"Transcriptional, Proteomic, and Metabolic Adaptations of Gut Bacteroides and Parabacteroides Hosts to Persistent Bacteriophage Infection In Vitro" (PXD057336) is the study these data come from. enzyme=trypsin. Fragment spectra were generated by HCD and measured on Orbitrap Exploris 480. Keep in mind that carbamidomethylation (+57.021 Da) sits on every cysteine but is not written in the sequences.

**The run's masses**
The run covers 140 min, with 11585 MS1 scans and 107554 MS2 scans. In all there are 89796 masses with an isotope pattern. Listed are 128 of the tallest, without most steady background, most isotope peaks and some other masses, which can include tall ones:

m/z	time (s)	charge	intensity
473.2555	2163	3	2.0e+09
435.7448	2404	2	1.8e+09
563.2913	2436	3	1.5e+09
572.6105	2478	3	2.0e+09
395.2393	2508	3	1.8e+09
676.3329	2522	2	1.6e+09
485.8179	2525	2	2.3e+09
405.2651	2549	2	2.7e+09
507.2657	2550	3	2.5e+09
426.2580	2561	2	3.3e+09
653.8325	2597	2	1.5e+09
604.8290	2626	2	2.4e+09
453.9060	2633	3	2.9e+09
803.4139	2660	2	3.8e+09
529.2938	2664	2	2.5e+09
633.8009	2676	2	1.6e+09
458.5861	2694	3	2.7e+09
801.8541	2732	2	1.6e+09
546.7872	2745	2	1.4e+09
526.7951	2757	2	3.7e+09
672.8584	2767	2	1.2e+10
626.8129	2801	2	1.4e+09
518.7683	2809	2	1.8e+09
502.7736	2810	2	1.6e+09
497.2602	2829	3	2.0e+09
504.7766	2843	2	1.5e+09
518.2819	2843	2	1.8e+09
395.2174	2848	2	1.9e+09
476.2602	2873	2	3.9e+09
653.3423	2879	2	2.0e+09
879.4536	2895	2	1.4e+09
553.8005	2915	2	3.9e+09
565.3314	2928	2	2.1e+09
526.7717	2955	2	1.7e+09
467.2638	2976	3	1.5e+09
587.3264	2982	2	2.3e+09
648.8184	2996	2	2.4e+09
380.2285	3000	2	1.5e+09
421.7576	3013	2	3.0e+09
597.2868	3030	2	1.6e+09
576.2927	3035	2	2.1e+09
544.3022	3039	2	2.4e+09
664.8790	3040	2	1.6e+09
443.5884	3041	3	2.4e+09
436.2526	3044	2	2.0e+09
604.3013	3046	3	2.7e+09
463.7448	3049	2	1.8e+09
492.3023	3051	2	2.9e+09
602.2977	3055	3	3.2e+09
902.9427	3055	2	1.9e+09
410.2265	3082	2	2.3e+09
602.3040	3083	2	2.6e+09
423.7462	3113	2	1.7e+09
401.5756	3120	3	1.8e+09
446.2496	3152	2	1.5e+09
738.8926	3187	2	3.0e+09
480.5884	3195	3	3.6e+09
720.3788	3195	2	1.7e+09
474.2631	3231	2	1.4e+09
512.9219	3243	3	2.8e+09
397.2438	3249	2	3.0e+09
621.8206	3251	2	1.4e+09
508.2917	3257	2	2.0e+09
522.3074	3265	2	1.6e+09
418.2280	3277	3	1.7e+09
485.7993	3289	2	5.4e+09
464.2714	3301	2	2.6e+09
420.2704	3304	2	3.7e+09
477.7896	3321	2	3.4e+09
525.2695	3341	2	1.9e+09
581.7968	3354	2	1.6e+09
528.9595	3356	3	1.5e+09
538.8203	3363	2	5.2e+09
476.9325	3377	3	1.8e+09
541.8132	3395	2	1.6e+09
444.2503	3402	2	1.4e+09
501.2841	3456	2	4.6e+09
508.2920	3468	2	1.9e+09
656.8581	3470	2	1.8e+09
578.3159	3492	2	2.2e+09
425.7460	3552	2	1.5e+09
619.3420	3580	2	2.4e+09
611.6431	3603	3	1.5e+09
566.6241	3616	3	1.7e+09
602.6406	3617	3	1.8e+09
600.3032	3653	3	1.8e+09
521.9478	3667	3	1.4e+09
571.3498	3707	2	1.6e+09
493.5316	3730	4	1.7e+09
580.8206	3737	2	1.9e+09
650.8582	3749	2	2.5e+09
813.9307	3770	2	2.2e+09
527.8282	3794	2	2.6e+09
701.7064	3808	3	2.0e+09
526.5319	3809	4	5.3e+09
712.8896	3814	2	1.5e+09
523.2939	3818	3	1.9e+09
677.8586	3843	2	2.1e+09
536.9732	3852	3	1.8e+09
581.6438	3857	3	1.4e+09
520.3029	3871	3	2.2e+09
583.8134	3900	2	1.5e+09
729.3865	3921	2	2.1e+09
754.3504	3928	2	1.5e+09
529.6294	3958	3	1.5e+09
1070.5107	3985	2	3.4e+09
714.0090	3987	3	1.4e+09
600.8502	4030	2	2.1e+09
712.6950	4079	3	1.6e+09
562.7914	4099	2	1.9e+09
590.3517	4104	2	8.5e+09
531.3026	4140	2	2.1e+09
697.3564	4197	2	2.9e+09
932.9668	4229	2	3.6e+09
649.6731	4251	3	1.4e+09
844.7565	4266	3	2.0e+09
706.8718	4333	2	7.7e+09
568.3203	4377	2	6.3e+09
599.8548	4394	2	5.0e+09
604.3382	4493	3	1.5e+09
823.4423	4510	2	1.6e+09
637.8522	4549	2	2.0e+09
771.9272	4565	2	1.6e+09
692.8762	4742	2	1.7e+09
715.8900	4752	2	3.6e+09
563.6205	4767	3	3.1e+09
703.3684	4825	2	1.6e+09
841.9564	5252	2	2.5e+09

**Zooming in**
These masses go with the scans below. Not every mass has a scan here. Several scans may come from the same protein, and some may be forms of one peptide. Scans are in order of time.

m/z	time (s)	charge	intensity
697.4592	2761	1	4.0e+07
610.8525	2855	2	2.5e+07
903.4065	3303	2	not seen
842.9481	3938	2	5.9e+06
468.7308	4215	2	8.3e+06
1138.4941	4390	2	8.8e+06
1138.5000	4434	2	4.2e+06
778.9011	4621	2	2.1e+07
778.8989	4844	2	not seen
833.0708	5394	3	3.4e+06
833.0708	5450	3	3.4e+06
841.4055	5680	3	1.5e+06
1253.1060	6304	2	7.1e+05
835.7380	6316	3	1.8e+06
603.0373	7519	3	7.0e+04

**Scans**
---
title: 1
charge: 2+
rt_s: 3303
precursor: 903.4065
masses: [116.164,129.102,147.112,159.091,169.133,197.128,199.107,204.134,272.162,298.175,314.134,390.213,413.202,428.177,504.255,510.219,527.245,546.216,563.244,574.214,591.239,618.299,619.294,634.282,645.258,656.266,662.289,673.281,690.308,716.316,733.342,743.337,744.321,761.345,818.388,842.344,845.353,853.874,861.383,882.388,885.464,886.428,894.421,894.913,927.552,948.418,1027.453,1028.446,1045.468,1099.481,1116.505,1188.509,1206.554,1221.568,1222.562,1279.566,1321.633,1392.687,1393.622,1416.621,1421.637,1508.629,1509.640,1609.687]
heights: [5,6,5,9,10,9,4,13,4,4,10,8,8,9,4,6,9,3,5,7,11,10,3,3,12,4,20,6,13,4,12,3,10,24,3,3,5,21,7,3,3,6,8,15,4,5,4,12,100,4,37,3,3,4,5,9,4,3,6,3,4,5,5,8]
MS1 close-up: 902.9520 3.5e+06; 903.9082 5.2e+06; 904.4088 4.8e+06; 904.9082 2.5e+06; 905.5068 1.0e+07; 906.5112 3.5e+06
Explained peaks: y1-H2O 129.102, y1 147.112, W immonium 159.091, a2 169.133, b2 197.128, internal-PT 199.107, y2 204.134, b3 298.175, internal-PTD 314.134, y3 390.213, b4 413.202, internal-PTDN 428.177, y4 504.255, b5-NH3 510.219, b5 527.245, internal-PTDNY 591.239, y5 618.299, b6-NH3 673.281, b6 690.308, b7-H2O 743.337, b7-NH3 744.321, b7 761.345, y16-NH3^2+ 845.353, y16^2+ 853.874, y8 861.383, y9 948.418, y10-H2O 1027.453, y10-NH3 1028.446, y10 1045.468, y11-NH3 1099.481, y11 1116.505, b12 1188.509, y12 1279.566, y13 1393.622, y14 1508.629, y14 M+1 1509.640, y15 1609.687
Hits: {"VPTDNYAPSGADNNWGK": "99%"}

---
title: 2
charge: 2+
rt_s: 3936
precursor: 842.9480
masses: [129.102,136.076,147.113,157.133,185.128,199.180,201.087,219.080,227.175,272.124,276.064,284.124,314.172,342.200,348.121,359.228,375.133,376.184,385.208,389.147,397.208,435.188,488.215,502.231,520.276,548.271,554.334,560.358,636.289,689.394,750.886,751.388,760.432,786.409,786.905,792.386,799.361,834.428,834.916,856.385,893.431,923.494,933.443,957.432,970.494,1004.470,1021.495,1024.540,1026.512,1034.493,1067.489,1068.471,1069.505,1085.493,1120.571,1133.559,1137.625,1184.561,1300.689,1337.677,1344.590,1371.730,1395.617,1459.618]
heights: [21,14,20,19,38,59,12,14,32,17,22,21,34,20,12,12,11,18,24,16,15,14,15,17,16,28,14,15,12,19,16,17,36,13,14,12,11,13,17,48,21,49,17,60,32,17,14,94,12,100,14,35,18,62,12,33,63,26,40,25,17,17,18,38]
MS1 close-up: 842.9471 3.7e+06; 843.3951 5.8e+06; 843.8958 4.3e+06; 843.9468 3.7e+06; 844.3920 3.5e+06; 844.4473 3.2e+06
Explained peaks: y1-H2O 129.102, Y immonium 136.076, y1 147.113, a2 157.133, b2 185.128, internal-AEA 272.124, b3 314.172, b4 385.208, internal-AEAY 435.188, a5 520.276, b5 548.271, y6 689.394, y13^2+ 750.886, y13^2+ M+1 751.388, y7 760.432, y14^2+ 786.409, y14^2+ M+1 786.905, parent-NH3^2+ 834.428, y8 923.494, y9 1024.540, y10 1137.625, y11 1300.689, y12 1371.730
Hits: {"IAEAYLTYAEASVRK": "99%"}
Another precursor seems to contribute: ILDCVQTGYM(+15.99)LNDK, 2+, precursor 843.39. Ions: b2 227.175, b3 342.200, y3 376.184, b4 502.231, y6 799.361, y7 856.385, y8 957.432, y9 1085.493, y10 1184.561, y11 1344.590, y12 1459.618

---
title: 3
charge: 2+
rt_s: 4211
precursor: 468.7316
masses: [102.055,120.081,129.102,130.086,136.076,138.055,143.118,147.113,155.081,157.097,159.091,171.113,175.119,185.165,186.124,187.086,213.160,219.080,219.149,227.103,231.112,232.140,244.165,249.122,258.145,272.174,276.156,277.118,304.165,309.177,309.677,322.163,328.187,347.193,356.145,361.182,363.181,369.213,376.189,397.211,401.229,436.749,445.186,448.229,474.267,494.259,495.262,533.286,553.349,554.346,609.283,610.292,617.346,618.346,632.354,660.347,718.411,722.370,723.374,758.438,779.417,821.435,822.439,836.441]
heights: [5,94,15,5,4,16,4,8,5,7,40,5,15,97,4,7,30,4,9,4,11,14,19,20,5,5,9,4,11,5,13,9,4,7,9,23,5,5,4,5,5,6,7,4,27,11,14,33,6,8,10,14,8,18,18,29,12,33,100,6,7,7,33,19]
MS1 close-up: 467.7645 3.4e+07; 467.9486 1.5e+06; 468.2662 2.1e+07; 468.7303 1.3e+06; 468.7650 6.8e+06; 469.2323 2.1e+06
Explained peaks: a1 102.055, F immonium 120.081, W immonium 159.091, y1 175.119, y2 232.140, a2 249.122, b2 277.118, y5-NH3^2+ 322.163, y3 361.182, b3-H2O 445.186, y4 474.267, y5 660.347
Hits: {"EFWLEGR": "98%"}
Another precursor seems to contribute: LVLDFAEK, 2+, precursor 467.77. Ions: y1 147.113, b2 213.160, y2 276.156, y3 347.193, y4 494.259, y5 609.283, y6 722.370, y7 821.435

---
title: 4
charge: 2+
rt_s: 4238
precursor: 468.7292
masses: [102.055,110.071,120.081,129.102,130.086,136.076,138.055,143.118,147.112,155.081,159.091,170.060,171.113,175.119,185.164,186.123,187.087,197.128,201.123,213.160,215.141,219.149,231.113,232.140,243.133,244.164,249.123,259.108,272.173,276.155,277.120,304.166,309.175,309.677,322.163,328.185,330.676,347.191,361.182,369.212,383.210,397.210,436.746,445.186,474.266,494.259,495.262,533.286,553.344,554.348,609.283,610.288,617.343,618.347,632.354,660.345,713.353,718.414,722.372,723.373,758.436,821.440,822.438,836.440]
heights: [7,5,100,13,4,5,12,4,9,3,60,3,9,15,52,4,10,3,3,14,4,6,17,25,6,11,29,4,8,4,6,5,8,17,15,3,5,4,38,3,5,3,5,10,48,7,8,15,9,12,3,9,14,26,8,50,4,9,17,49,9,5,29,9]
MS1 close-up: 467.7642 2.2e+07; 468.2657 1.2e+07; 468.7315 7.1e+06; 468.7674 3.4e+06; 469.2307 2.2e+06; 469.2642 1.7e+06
The same precursor as scan 3 and at about the same time. Shared peaks include scan 3's b2, y1, y2, y3, y4 and y5.
Explained peaks: a1 102.055, F immonium 120.081, W immonium 159.091, y1 175.119, internal-LE-CO 215.141, y2 232.140, internal-LE 243.133, a2 249.123, b2-H2O 259.108, b2 277.120, y5-NH3^2+ 322.163, y5^2+ 330.676, y3 361.182, b3-H2O 445.186, y4 474.266, y5 660.345
Hits: {"EFWLEGR": "90%"}

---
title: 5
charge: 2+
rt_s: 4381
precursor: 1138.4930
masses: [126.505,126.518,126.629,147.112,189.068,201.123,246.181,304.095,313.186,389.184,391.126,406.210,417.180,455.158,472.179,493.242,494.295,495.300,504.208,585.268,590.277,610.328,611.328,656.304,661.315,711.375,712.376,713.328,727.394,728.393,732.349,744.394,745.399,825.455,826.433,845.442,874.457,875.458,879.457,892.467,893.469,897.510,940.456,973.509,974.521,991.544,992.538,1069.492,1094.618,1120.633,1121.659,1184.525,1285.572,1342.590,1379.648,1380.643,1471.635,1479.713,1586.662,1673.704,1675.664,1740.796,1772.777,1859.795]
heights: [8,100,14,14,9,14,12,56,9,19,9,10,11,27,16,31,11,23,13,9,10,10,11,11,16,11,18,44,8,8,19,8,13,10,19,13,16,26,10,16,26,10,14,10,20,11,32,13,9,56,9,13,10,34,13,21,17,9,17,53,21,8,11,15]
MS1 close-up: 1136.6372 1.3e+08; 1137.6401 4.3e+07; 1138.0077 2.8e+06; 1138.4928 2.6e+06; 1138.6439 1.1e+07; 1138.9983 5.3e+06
Explained peaks: y1 147.112, b2 189.068, y2 246.181, b3 304.095, y3-NH3 389.184, y3 406.210, b4 417.180, y4 493.242, b5 504.208, b6-H2O 585.268, y5 656.304, y6 713.328, y8 940.456, y9 1069.492, y10 1184.525, y11 1285.572, y12 1342.590, y13 1471.635, y14 1586.662, y15 1673.704, y17 1859.795
Hits: {"GMDISVSDEGTDENLGYSCVK": "99%"}
Another precursor seems to contribute: GTEFTGGM(+15.99)VGDAYQLAANDDVK, 2+, precursor 1138.01. Ions: y5 590.277, y6 661.315, y7 732.349, y13 1379.648

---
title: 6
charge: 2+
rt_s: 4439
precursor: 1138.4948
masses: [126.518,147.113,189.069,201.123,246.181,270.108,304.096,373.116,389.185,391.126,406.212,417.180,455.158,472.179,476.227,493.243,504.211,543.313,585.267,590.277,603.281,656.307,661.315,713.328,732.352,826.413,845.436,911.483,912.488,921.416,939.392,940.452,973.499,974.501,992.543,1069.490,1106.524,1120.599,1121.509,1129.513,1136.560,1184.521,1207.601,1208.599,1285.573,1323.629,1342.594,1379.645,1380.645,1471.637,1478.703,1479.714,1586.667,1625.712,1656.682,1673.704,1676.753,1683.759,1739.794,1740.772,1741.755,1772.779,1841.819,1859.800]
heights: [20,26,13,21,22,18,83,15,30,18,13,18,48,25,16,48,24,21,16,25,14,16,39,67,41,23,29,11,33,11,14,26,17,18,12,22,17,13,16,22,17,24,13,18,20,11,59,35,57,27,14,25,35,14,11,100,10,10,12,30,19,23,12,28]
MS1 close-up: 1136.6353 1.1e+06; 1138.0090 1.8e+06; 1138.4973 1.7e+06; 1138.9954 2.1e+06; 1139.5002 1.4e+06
The same precursor as scan 5. The peaks in common include scan 5's y9, y10, y11, y12, y13, y14, y15 and y17.
Explained peaks: y1 147.113, b2 189.069, internal-IS 201.123, y2 246.181, b3 304.096, y3-NH3 389.185, y3 406.212, b4 417.180, y4 493.243, b5 504.211, b6-H2O 585.267, b6 603.281, y5 656.307, y6 713.328, y7 826.413, y8 940.452, y9 1069.490, y10 1184.521, y11 1285.573, y12 1342.594, y13 1471.637, y14 1586.667, y15-NH3 1656.682, y15 1673.704, y17 1859.800
Hits: {"GMDISVSDEGTDENLGYSCVK": "90%"}

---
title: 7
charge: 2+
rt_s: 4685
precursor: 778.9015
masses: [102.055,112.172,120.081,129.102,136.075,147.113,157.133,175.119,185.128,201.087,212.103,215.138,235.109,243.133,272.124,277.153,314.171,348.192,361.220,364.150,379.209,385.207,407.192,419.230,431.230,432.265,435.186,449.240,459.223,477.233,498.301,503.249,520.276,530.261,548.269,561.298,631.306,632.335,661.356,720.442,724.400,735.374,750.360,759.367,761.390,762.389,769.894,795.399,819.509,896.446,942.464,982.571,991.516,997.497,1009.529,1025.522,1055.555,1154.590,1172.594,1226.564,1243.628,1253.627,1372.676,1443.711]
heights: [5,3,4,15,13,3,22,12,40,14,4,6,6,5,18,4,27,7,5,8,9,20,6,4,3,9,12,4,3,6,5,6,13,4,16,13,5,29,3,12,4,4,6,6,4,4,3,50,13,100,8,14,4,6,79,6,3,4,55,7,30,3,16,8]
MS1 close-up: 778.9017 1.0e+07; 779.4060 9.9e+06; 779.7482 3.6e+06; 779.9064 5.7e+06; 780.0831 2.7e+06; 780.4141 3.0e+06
Against scan 2, this peptide measures about 128.09 Da lighter. The peaks in common include scan 2's b2, b3, b4 and b5. Moved by the same mass: that scan's y6 to 561.298 (y5 here), y7 to 632.335 (y6 here), y8 to 795.399 (y7 here), y9 to 896.446 (y8 here), y10 to 1009.529 (y9 here).
Explained peaks: E immonium 102.055, Y immonium 136.075, a2 157.133, y1 175.119, b2 185.128, internal-AE 201.087, internal-LT 215.138, internal-AY 235.109, internal-AEA 272.124, internal-YL 277.153, b3 314.171, internal-AYL 348.192, y3 361.220, internal-EAY 364.150, b4 385.207, internal-AEAY 435.186, internal-AYLT 449.240, internal-EAYL 477.233, a5 520.276, b5-H2O 530.261, b5 548.269, y5 561.298, y6 632.335, b6 661.356, parent-H2O^2+ 769.894, y7 795.399, y8 896.446, y9-H2O 991.516, y9 1009.529, y10-H2O 1154.590, y10 1172.594, y11 1243.628, y12 1372.676, y13 1443.711
Hits: {"IAEAYLTYAEASVR": "99%"}
Another precursor seems to contribute: ILRDPEASDNDKYVALTFLR, 3+, precursor 779.41. Ions: b4 498.301, y6 720.442, b6 724.400, y7 819.509, y8 982.571, b9 997.497, b11 1226.564

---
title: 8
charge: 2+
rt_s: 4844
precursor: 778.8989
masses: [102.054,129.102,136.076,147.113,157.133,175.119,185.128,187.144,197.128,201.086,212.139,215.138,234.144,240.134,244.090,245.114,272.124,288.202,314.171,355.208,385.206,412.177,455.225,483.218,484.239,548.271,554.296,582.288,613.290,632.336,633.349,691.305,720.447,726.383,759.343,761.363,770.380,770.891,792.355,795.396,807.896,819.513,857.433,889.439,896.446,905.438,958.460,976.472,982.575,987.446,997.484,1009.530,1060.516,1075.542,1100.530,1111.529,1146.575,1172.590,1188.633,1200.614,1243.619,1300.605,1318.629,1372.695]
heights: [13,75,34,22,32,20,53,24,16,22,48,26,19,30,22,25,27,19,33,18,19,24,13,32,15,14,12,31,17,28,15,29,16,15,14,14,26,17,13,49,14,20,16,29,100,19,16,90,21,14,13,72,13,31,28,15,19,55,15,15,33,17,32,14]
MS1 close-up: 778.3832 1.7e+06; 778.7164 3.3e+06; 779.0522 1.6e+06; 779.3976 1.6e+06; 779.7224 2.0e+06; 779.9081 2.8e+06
The same precursor as scan 7, but 3 min later. Shared peaks include scan 7's b5, y1, y6, y7, y8, y9, y10 and y11.
Explained peaks: E immonium 102.054, Y immonium 136.076, a2 157.133, y1 175.119, b2 185.128, internal-AEA 272.124, b3 314.171, b4 385.206, b5 548.271, y6 632.336, parent-NH3^2+ 770.380, y7 795.396, y8 896.446, y9 1009.530, y10 1172.590, y11 1243.619
Hits: {"IAEAYLTYAEASVR": "99%"}

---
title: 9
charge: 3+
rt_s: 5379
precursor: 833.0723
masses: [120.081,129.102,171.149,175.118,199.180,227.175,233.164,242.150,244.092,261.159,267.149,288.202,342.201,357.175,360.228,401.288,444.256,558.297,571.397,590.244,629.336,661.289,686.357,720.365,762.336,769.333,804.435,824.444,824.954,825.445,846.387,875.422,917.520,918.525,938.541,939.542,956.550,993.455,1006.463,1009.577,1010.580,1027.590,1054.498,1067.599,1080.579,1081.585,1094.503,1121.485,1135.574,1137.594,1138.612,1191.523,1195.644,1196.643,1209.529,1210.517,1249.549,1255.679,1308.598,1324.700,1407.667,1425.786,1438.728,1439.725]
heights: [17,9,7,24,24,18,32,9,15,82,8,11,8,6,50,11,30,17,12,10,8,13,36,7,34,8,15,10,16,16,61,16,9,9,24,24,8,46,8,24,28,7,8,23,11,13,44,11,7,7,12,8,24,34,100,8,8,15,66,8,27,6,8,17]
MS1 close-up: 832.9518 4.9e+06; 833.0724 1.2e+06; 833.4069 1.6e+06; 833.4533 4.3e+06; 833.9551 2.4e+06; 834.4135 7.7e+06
Explained peaks: F immonium 120.081, y1 175.118, a2 267.149, y5 590.244, y6 661.289, y7 762.336, y8 875.422, y9 1006.463, y10 1121.485, b11 1135.574, y11 1249.549
Hits: {"FFATKPAEAATLQDMITAANDDR": "90%"}
Another precursor seems to contribute: IAGETLYIYAPLANR, 2+, precursor 832.95. Ions: b3 242.150, y7 804.435, y8 917.520, y9 1080.579

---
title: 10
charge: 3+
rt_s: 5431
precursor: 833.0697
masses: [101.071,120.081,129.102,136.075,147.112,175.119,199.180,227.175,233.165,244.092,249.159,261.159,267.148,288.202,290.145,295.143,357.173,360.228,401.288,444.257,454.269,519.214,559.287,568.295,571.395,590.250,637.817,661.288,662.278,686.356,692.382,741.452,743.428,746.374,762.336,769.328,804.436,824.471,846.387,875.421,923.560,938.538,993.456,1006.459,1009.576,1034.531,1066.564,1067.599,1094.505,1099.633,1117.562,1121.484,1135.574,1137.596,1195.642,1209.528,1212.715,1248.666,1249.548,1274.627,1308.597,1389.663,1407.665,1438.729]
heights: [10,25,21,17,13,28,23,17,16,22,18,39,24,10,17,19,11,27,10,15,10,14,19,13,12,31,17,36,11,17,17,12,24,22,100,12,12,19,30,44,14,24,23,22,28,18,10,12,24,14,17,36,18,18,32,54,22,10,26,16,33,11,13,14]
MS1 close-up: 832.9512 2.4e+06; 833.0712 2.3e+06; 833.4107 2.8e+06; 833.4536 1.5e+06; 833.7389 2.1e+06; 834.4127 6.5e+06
The same precursor as scan 9. Shared peaks include scan 9's y1, y5, y6, y7, y8, y9, y10 and y11.
Explained peaks: Q immonium 101.071, F immonium 120.081, y1 175.119, internal-QD 244.092, a2 267.148, y2 290.145, b2 295.143, internal-LQD 357.173, y4 519.214, b11-H2O^2+ 559.287, b11^2+ 568.295, y5 590.250, y6 661.288, b6 692.382, b14^2+ 746.374, y7 762.336, y8 875.421, y9 1006.459, b10 1034.531, b11-H2O 1117.562, y10 1121.484, b11 1135.574, b12 1248.666, y11 1249.548
Hits: {"FFATKPAEAATLQDMITAANDDR": "99%"}

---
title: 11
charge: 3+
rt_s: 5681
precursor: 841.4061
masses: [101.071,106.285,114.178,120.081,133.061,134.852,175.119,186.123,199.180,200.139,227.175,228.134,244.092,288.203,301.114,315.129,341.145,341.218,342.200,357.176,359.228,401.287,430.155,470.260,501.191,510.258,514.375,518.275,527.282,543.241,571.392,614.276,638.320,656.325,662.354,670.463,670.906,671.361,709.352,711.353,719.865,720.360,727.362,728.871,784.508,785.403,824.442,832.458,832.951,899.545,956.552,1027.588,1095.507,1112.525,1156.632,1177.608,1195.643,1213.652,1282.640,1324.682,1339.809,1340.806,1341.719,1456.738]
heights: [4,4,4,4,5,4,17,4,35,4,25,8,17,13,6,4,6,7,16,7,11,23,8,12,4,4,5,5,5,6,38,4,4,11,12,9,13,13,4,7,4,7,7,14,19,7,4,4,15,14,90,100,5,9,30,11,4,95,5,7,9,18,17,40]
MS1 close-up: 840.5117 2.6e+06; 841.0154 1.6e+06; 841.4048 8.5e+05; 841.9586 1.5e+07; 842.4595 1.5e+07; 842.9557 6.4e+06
Explained peaks: nothing assigned
Hits: no peptide assigned

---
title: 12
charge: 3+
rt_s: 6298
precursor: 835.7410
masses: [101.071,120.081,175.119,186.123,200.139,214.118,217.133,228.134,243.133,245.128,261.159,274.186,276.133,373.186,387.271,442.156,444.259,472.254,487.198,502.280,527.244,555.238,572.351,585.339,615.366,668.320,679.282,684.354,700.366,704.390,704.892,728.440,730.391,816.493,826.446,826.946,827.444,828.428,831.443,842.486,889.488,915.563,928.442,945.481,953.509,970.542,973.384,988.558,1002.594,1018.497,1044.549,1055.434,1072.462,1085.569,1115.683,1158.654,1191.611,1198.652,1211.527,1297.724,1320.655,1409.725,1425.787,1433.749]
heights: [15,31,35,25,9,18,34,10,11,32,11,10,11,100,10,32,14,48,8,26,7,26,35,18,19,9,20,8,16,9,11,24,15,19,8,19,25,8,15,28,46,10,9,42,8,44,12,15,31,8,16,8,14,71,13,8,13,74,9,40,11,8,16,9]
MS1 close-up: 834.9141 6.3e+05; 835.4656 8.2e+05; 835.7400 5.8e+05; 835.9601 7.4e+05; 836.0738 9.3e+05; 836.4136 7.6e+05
Explained peaks: F immonium 120.081, y1 175.119, a2 186.123, b2 214.118, y4-NH3^2+ 243.133, y4 502.280, y5 615.366, y6 730.391, y7 831.443, y8-NH3 928.442, y8 945.481, b10 973.384, y9 1044.549, b11-NH3 1055.434, b11 1072.462, y10 1191.611, y11 1320.655, y12 1433.749
Hits: {"NVNSDGSNNAVIEFVNTDLPVMR": "99%"}

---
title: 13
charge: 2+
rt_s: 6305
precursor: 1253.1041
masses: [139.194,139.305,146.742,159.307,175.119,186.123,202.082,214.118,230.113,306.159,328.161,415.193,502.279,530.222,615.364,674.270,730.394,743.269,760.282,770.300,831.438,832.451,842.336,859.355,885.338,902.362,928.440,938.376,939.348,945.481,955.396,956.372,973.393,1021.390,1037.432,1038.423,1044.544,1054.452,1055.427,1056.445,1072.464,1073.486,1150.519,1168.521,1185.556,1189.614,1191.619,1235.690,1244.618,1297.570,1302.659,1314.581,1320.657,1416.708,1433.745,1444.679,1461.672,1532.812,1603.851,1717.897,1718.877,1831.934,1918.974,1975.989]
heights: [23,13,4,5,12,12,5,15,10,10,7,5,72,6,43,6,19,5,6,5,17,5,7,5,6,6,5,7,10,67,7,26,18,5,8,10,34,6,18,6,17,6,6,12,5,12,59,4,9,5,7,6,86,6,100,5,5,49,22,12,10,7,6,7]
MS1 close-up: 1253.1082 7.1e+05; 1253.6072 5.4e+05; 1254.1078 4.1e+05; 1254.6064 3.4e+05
Same neutral mass as scan 12, at another charge and at about the same time. Shared peaks include scan 12's y5, y6, y7, y8, y9, y10, y11 and y12.
Explained peaks: y1 175.119, a2 186.123, internal-NS 202.082, b2 214.118, y2 306.159, b3 328.161, b4 415.193, y4 502.279, b5 530.222, y5 615.364, b7 674.270, y6 730.394, b8-H2O 770.300, y7 831.438, b9-NH3 885.338, b9 902.362, y8 945.481, b10-NH3 956.372, b10 973.393, y9 1044.544, b11-H2O 1054.452, b11 1072.464, b12-NH3 1168.521, b12 1185.556, y10 1191.619, b13-NH3 1297.570, y11-H2O 1302.659, b13 1314.581, y11 1320.657, y12-NH3 1416.708, y12 1433.745, y13 1532.812, y14 1603.851, y15 1717.897, y16 1831.934, y17 1918.974, y18 1975.989
Hits: {"NVNSDGSNNAVIEFVNTDLPVMR": "99%"}

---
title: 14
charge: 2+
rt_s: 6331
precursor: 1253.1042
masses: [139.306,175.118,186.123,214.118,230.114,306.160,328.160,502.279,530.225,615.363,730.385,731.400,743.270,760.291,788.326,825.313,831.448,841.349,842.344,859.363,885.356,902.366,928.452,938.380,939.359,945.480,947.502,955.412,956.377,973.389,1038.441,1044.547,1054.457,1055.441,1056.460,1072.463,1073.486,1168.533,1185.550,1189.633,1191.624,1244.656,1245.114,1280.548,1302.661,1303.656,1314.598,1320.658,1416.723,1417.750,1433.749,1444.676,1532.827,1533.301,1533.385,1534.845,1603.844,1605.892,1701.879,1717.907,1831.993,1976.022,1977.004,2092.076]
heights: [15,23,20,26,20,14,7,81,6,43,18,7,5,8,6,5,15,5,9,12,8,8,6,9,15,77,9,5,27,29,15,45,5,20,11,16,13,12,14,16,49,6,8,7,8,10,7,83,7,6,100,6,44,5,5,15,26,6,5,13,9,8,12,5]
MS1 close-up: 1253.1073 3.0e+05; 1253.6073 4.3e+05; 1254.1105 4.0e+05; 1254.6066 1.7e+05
The same precursor as scan 13 and at about the same time. The peaks in common include scan 13's y9, y10, y11, y12, y13, y14, y15 and y18.
Explained peaks: y1 175.118, a2 186.123, b2 214.118, y2 306.160, b3 328.160, y4 502.279, b5 530.225, y5 615.363, y6 730.385, b8 788.326, y7 831.448, b9 902.366, y8-NH3 928.452, y8 945.480, b10-NH3 956.377, b10 973.389, y9 1044.547, b11-H2O 1054.457, b11-NH3 1055.441, b11 1072.463, b12-NH3 1168.533, b12 1185.550, y10 1191.624, y11-H2O 1302.661, y11-NH3 1303.656, b13 1314.598, y11 1320.658, y12-NH3 1416.723, y12 1433.749, y13 1532.827, y14 1603.844, y15 1717.907, y18 1976.022
Hits: {"NVNSDGSNNAVIEFVNTDLPVMR": "99%"}

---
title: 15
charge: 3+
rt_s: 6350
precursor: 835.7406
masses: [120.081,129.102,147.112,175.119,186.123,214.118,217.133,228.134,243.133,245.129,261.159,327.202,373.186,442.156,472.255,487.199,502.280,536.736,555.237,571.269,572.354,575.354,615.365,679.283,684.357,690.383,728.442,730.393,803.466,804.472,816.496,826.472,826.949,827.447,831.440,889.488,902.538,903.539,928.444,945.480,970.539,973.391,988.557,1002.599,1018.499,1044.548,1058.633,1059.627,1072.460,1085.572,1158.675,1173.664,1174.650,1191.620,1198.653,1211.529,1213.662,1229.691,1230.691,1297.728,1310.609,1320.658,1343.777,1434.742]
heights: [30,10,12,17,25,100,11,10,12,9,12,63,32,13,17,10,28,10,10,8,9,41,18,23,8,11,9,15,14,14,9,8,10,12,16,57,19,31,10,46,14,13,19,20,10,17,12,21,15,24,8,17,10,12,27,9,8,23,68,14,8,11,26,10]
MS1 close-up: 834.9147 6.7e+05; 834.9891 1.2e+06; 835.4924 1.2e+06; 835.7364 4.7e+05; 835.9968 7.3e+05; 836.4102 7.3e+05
The same precursor as scan 12. Shared peaks include that scan's y4, y5, y6, y7, y8, y9, y10 and y11.
Explained peaks: F immonium 120.081, y1 175.119, a2 186.123, b2 214.118, y4-NH3^2+ 243.133, y4 502.280, y5 615.365, y6 730.393, y7 831.440, y8-NH3 928.444, y8 945.480, b10 973.391, y9 1044.548, b11 1072.460, y10 1191.620, y11 1320.658
Hits: {"NVNSDGSNNAVIEFVNTDLPVMR": "99%"}
Another precursor seems to contribute: VNIIGNGVVLDPALFK, 2+, precursor 834.99. Ions: y1 147.112, b3 327.202, y5 575.354, y6 690.383, y7 803.466, y8 902.538, y12 1229.691

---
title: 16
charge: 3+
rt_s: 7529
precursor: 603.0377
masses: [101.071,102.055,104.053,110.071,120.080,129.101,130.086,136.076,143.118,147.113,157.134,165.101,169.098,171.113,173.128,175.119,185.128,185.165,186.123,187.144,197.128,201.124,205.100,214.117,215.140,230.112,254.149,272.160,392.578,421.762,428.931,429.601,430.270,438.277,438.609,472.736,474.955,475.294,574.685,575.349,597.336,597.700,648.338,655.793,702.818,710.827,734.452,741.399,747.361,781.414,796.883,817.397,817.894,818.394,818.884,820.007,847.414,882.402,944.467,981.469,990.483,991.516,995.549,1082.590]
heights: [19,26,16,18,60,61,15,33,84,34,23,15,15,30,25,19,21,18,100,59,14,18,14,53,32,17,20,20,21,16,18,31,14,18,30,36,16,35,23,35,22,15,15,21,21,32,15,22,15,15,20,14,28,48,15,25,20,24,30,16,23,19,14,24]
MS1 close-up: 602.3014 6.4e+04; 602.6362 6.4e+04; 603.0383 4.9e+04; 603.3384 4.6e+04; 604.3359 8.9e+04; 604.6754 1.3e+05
Explained peaks: nothing assigned
Hits: unidentified

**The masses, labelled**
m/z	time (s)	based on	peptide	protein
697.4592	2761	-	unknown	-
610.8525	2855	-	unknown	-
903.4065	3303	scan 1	VPTDNYAPSGADNNWGK	RagB/SusD family nutrient uptake outer membrane protein (A0A415NA75)
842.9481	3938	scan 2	IAEAYLTYAEASVRK	RagB/SusD family nutrient uptake outer membrane protein (A0A415NA75)
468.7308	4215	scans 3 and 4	EFWLEGR	RagB/SusD family nutrient uptake outer membrane protein (A0A415NA75)
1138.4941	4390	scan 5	GMDISVSDEGTDENLGYSCVK	RagB/SusD family nutrient uptake outer membrane protein (A0A415NA75)
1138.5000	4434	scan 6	GMDISVSDEGTDENLGYSCVK	RagB/SusD family nutrient uptake outer membrane protein (A0A415NA75)
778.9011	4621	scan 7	IAEAYLTYAEASVR	RagB/SusD family nutrient uptake outer membrane protein (A0A415NA75)
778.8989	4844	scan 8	IAEAYLTYAEASVR	RagB/SusD family nutrient uptake outer membrane protein (A0A415NA75)
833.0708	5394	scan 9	FFATKPAEAATLQDMITAANDDR	RagB/SusD family nutrient uptake outer membrane protein (A0A415NA75)
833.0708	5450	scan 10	FFATKPAEAATLQDMITAANDDR	RagB/SusD family nutrient uptake outer membrane protein (A0A415NA75)
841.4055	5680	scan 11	unknown	-
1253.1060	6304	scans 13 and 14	NVNSDGSNNAVIEFVNTDLPVMR	RagB/SusD family nutrient uptake outer membrane protein (A0A415NA75)
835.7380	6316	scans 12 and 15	NVNSDGSNNAVIEFVNTDLPVMR	RagB/SusD family nutrient uptake outer membrane protein (A0A415NA75)
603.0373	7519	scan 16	unknown	-

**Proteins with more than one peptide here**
- Scans 1, 2, 3, 4, 5, 6, 7, 8, 9, 10, 12, 13, 14 and 15: 7 peptides of RagB/SusD family nutrient uptake outer membrane protein (DWZ95_09575, A0A415NA75, Bacteroides intestinalis). These scans cover residues 321-337, 349-371, 378-398, 401-438 and 478-484 of its 541 residues.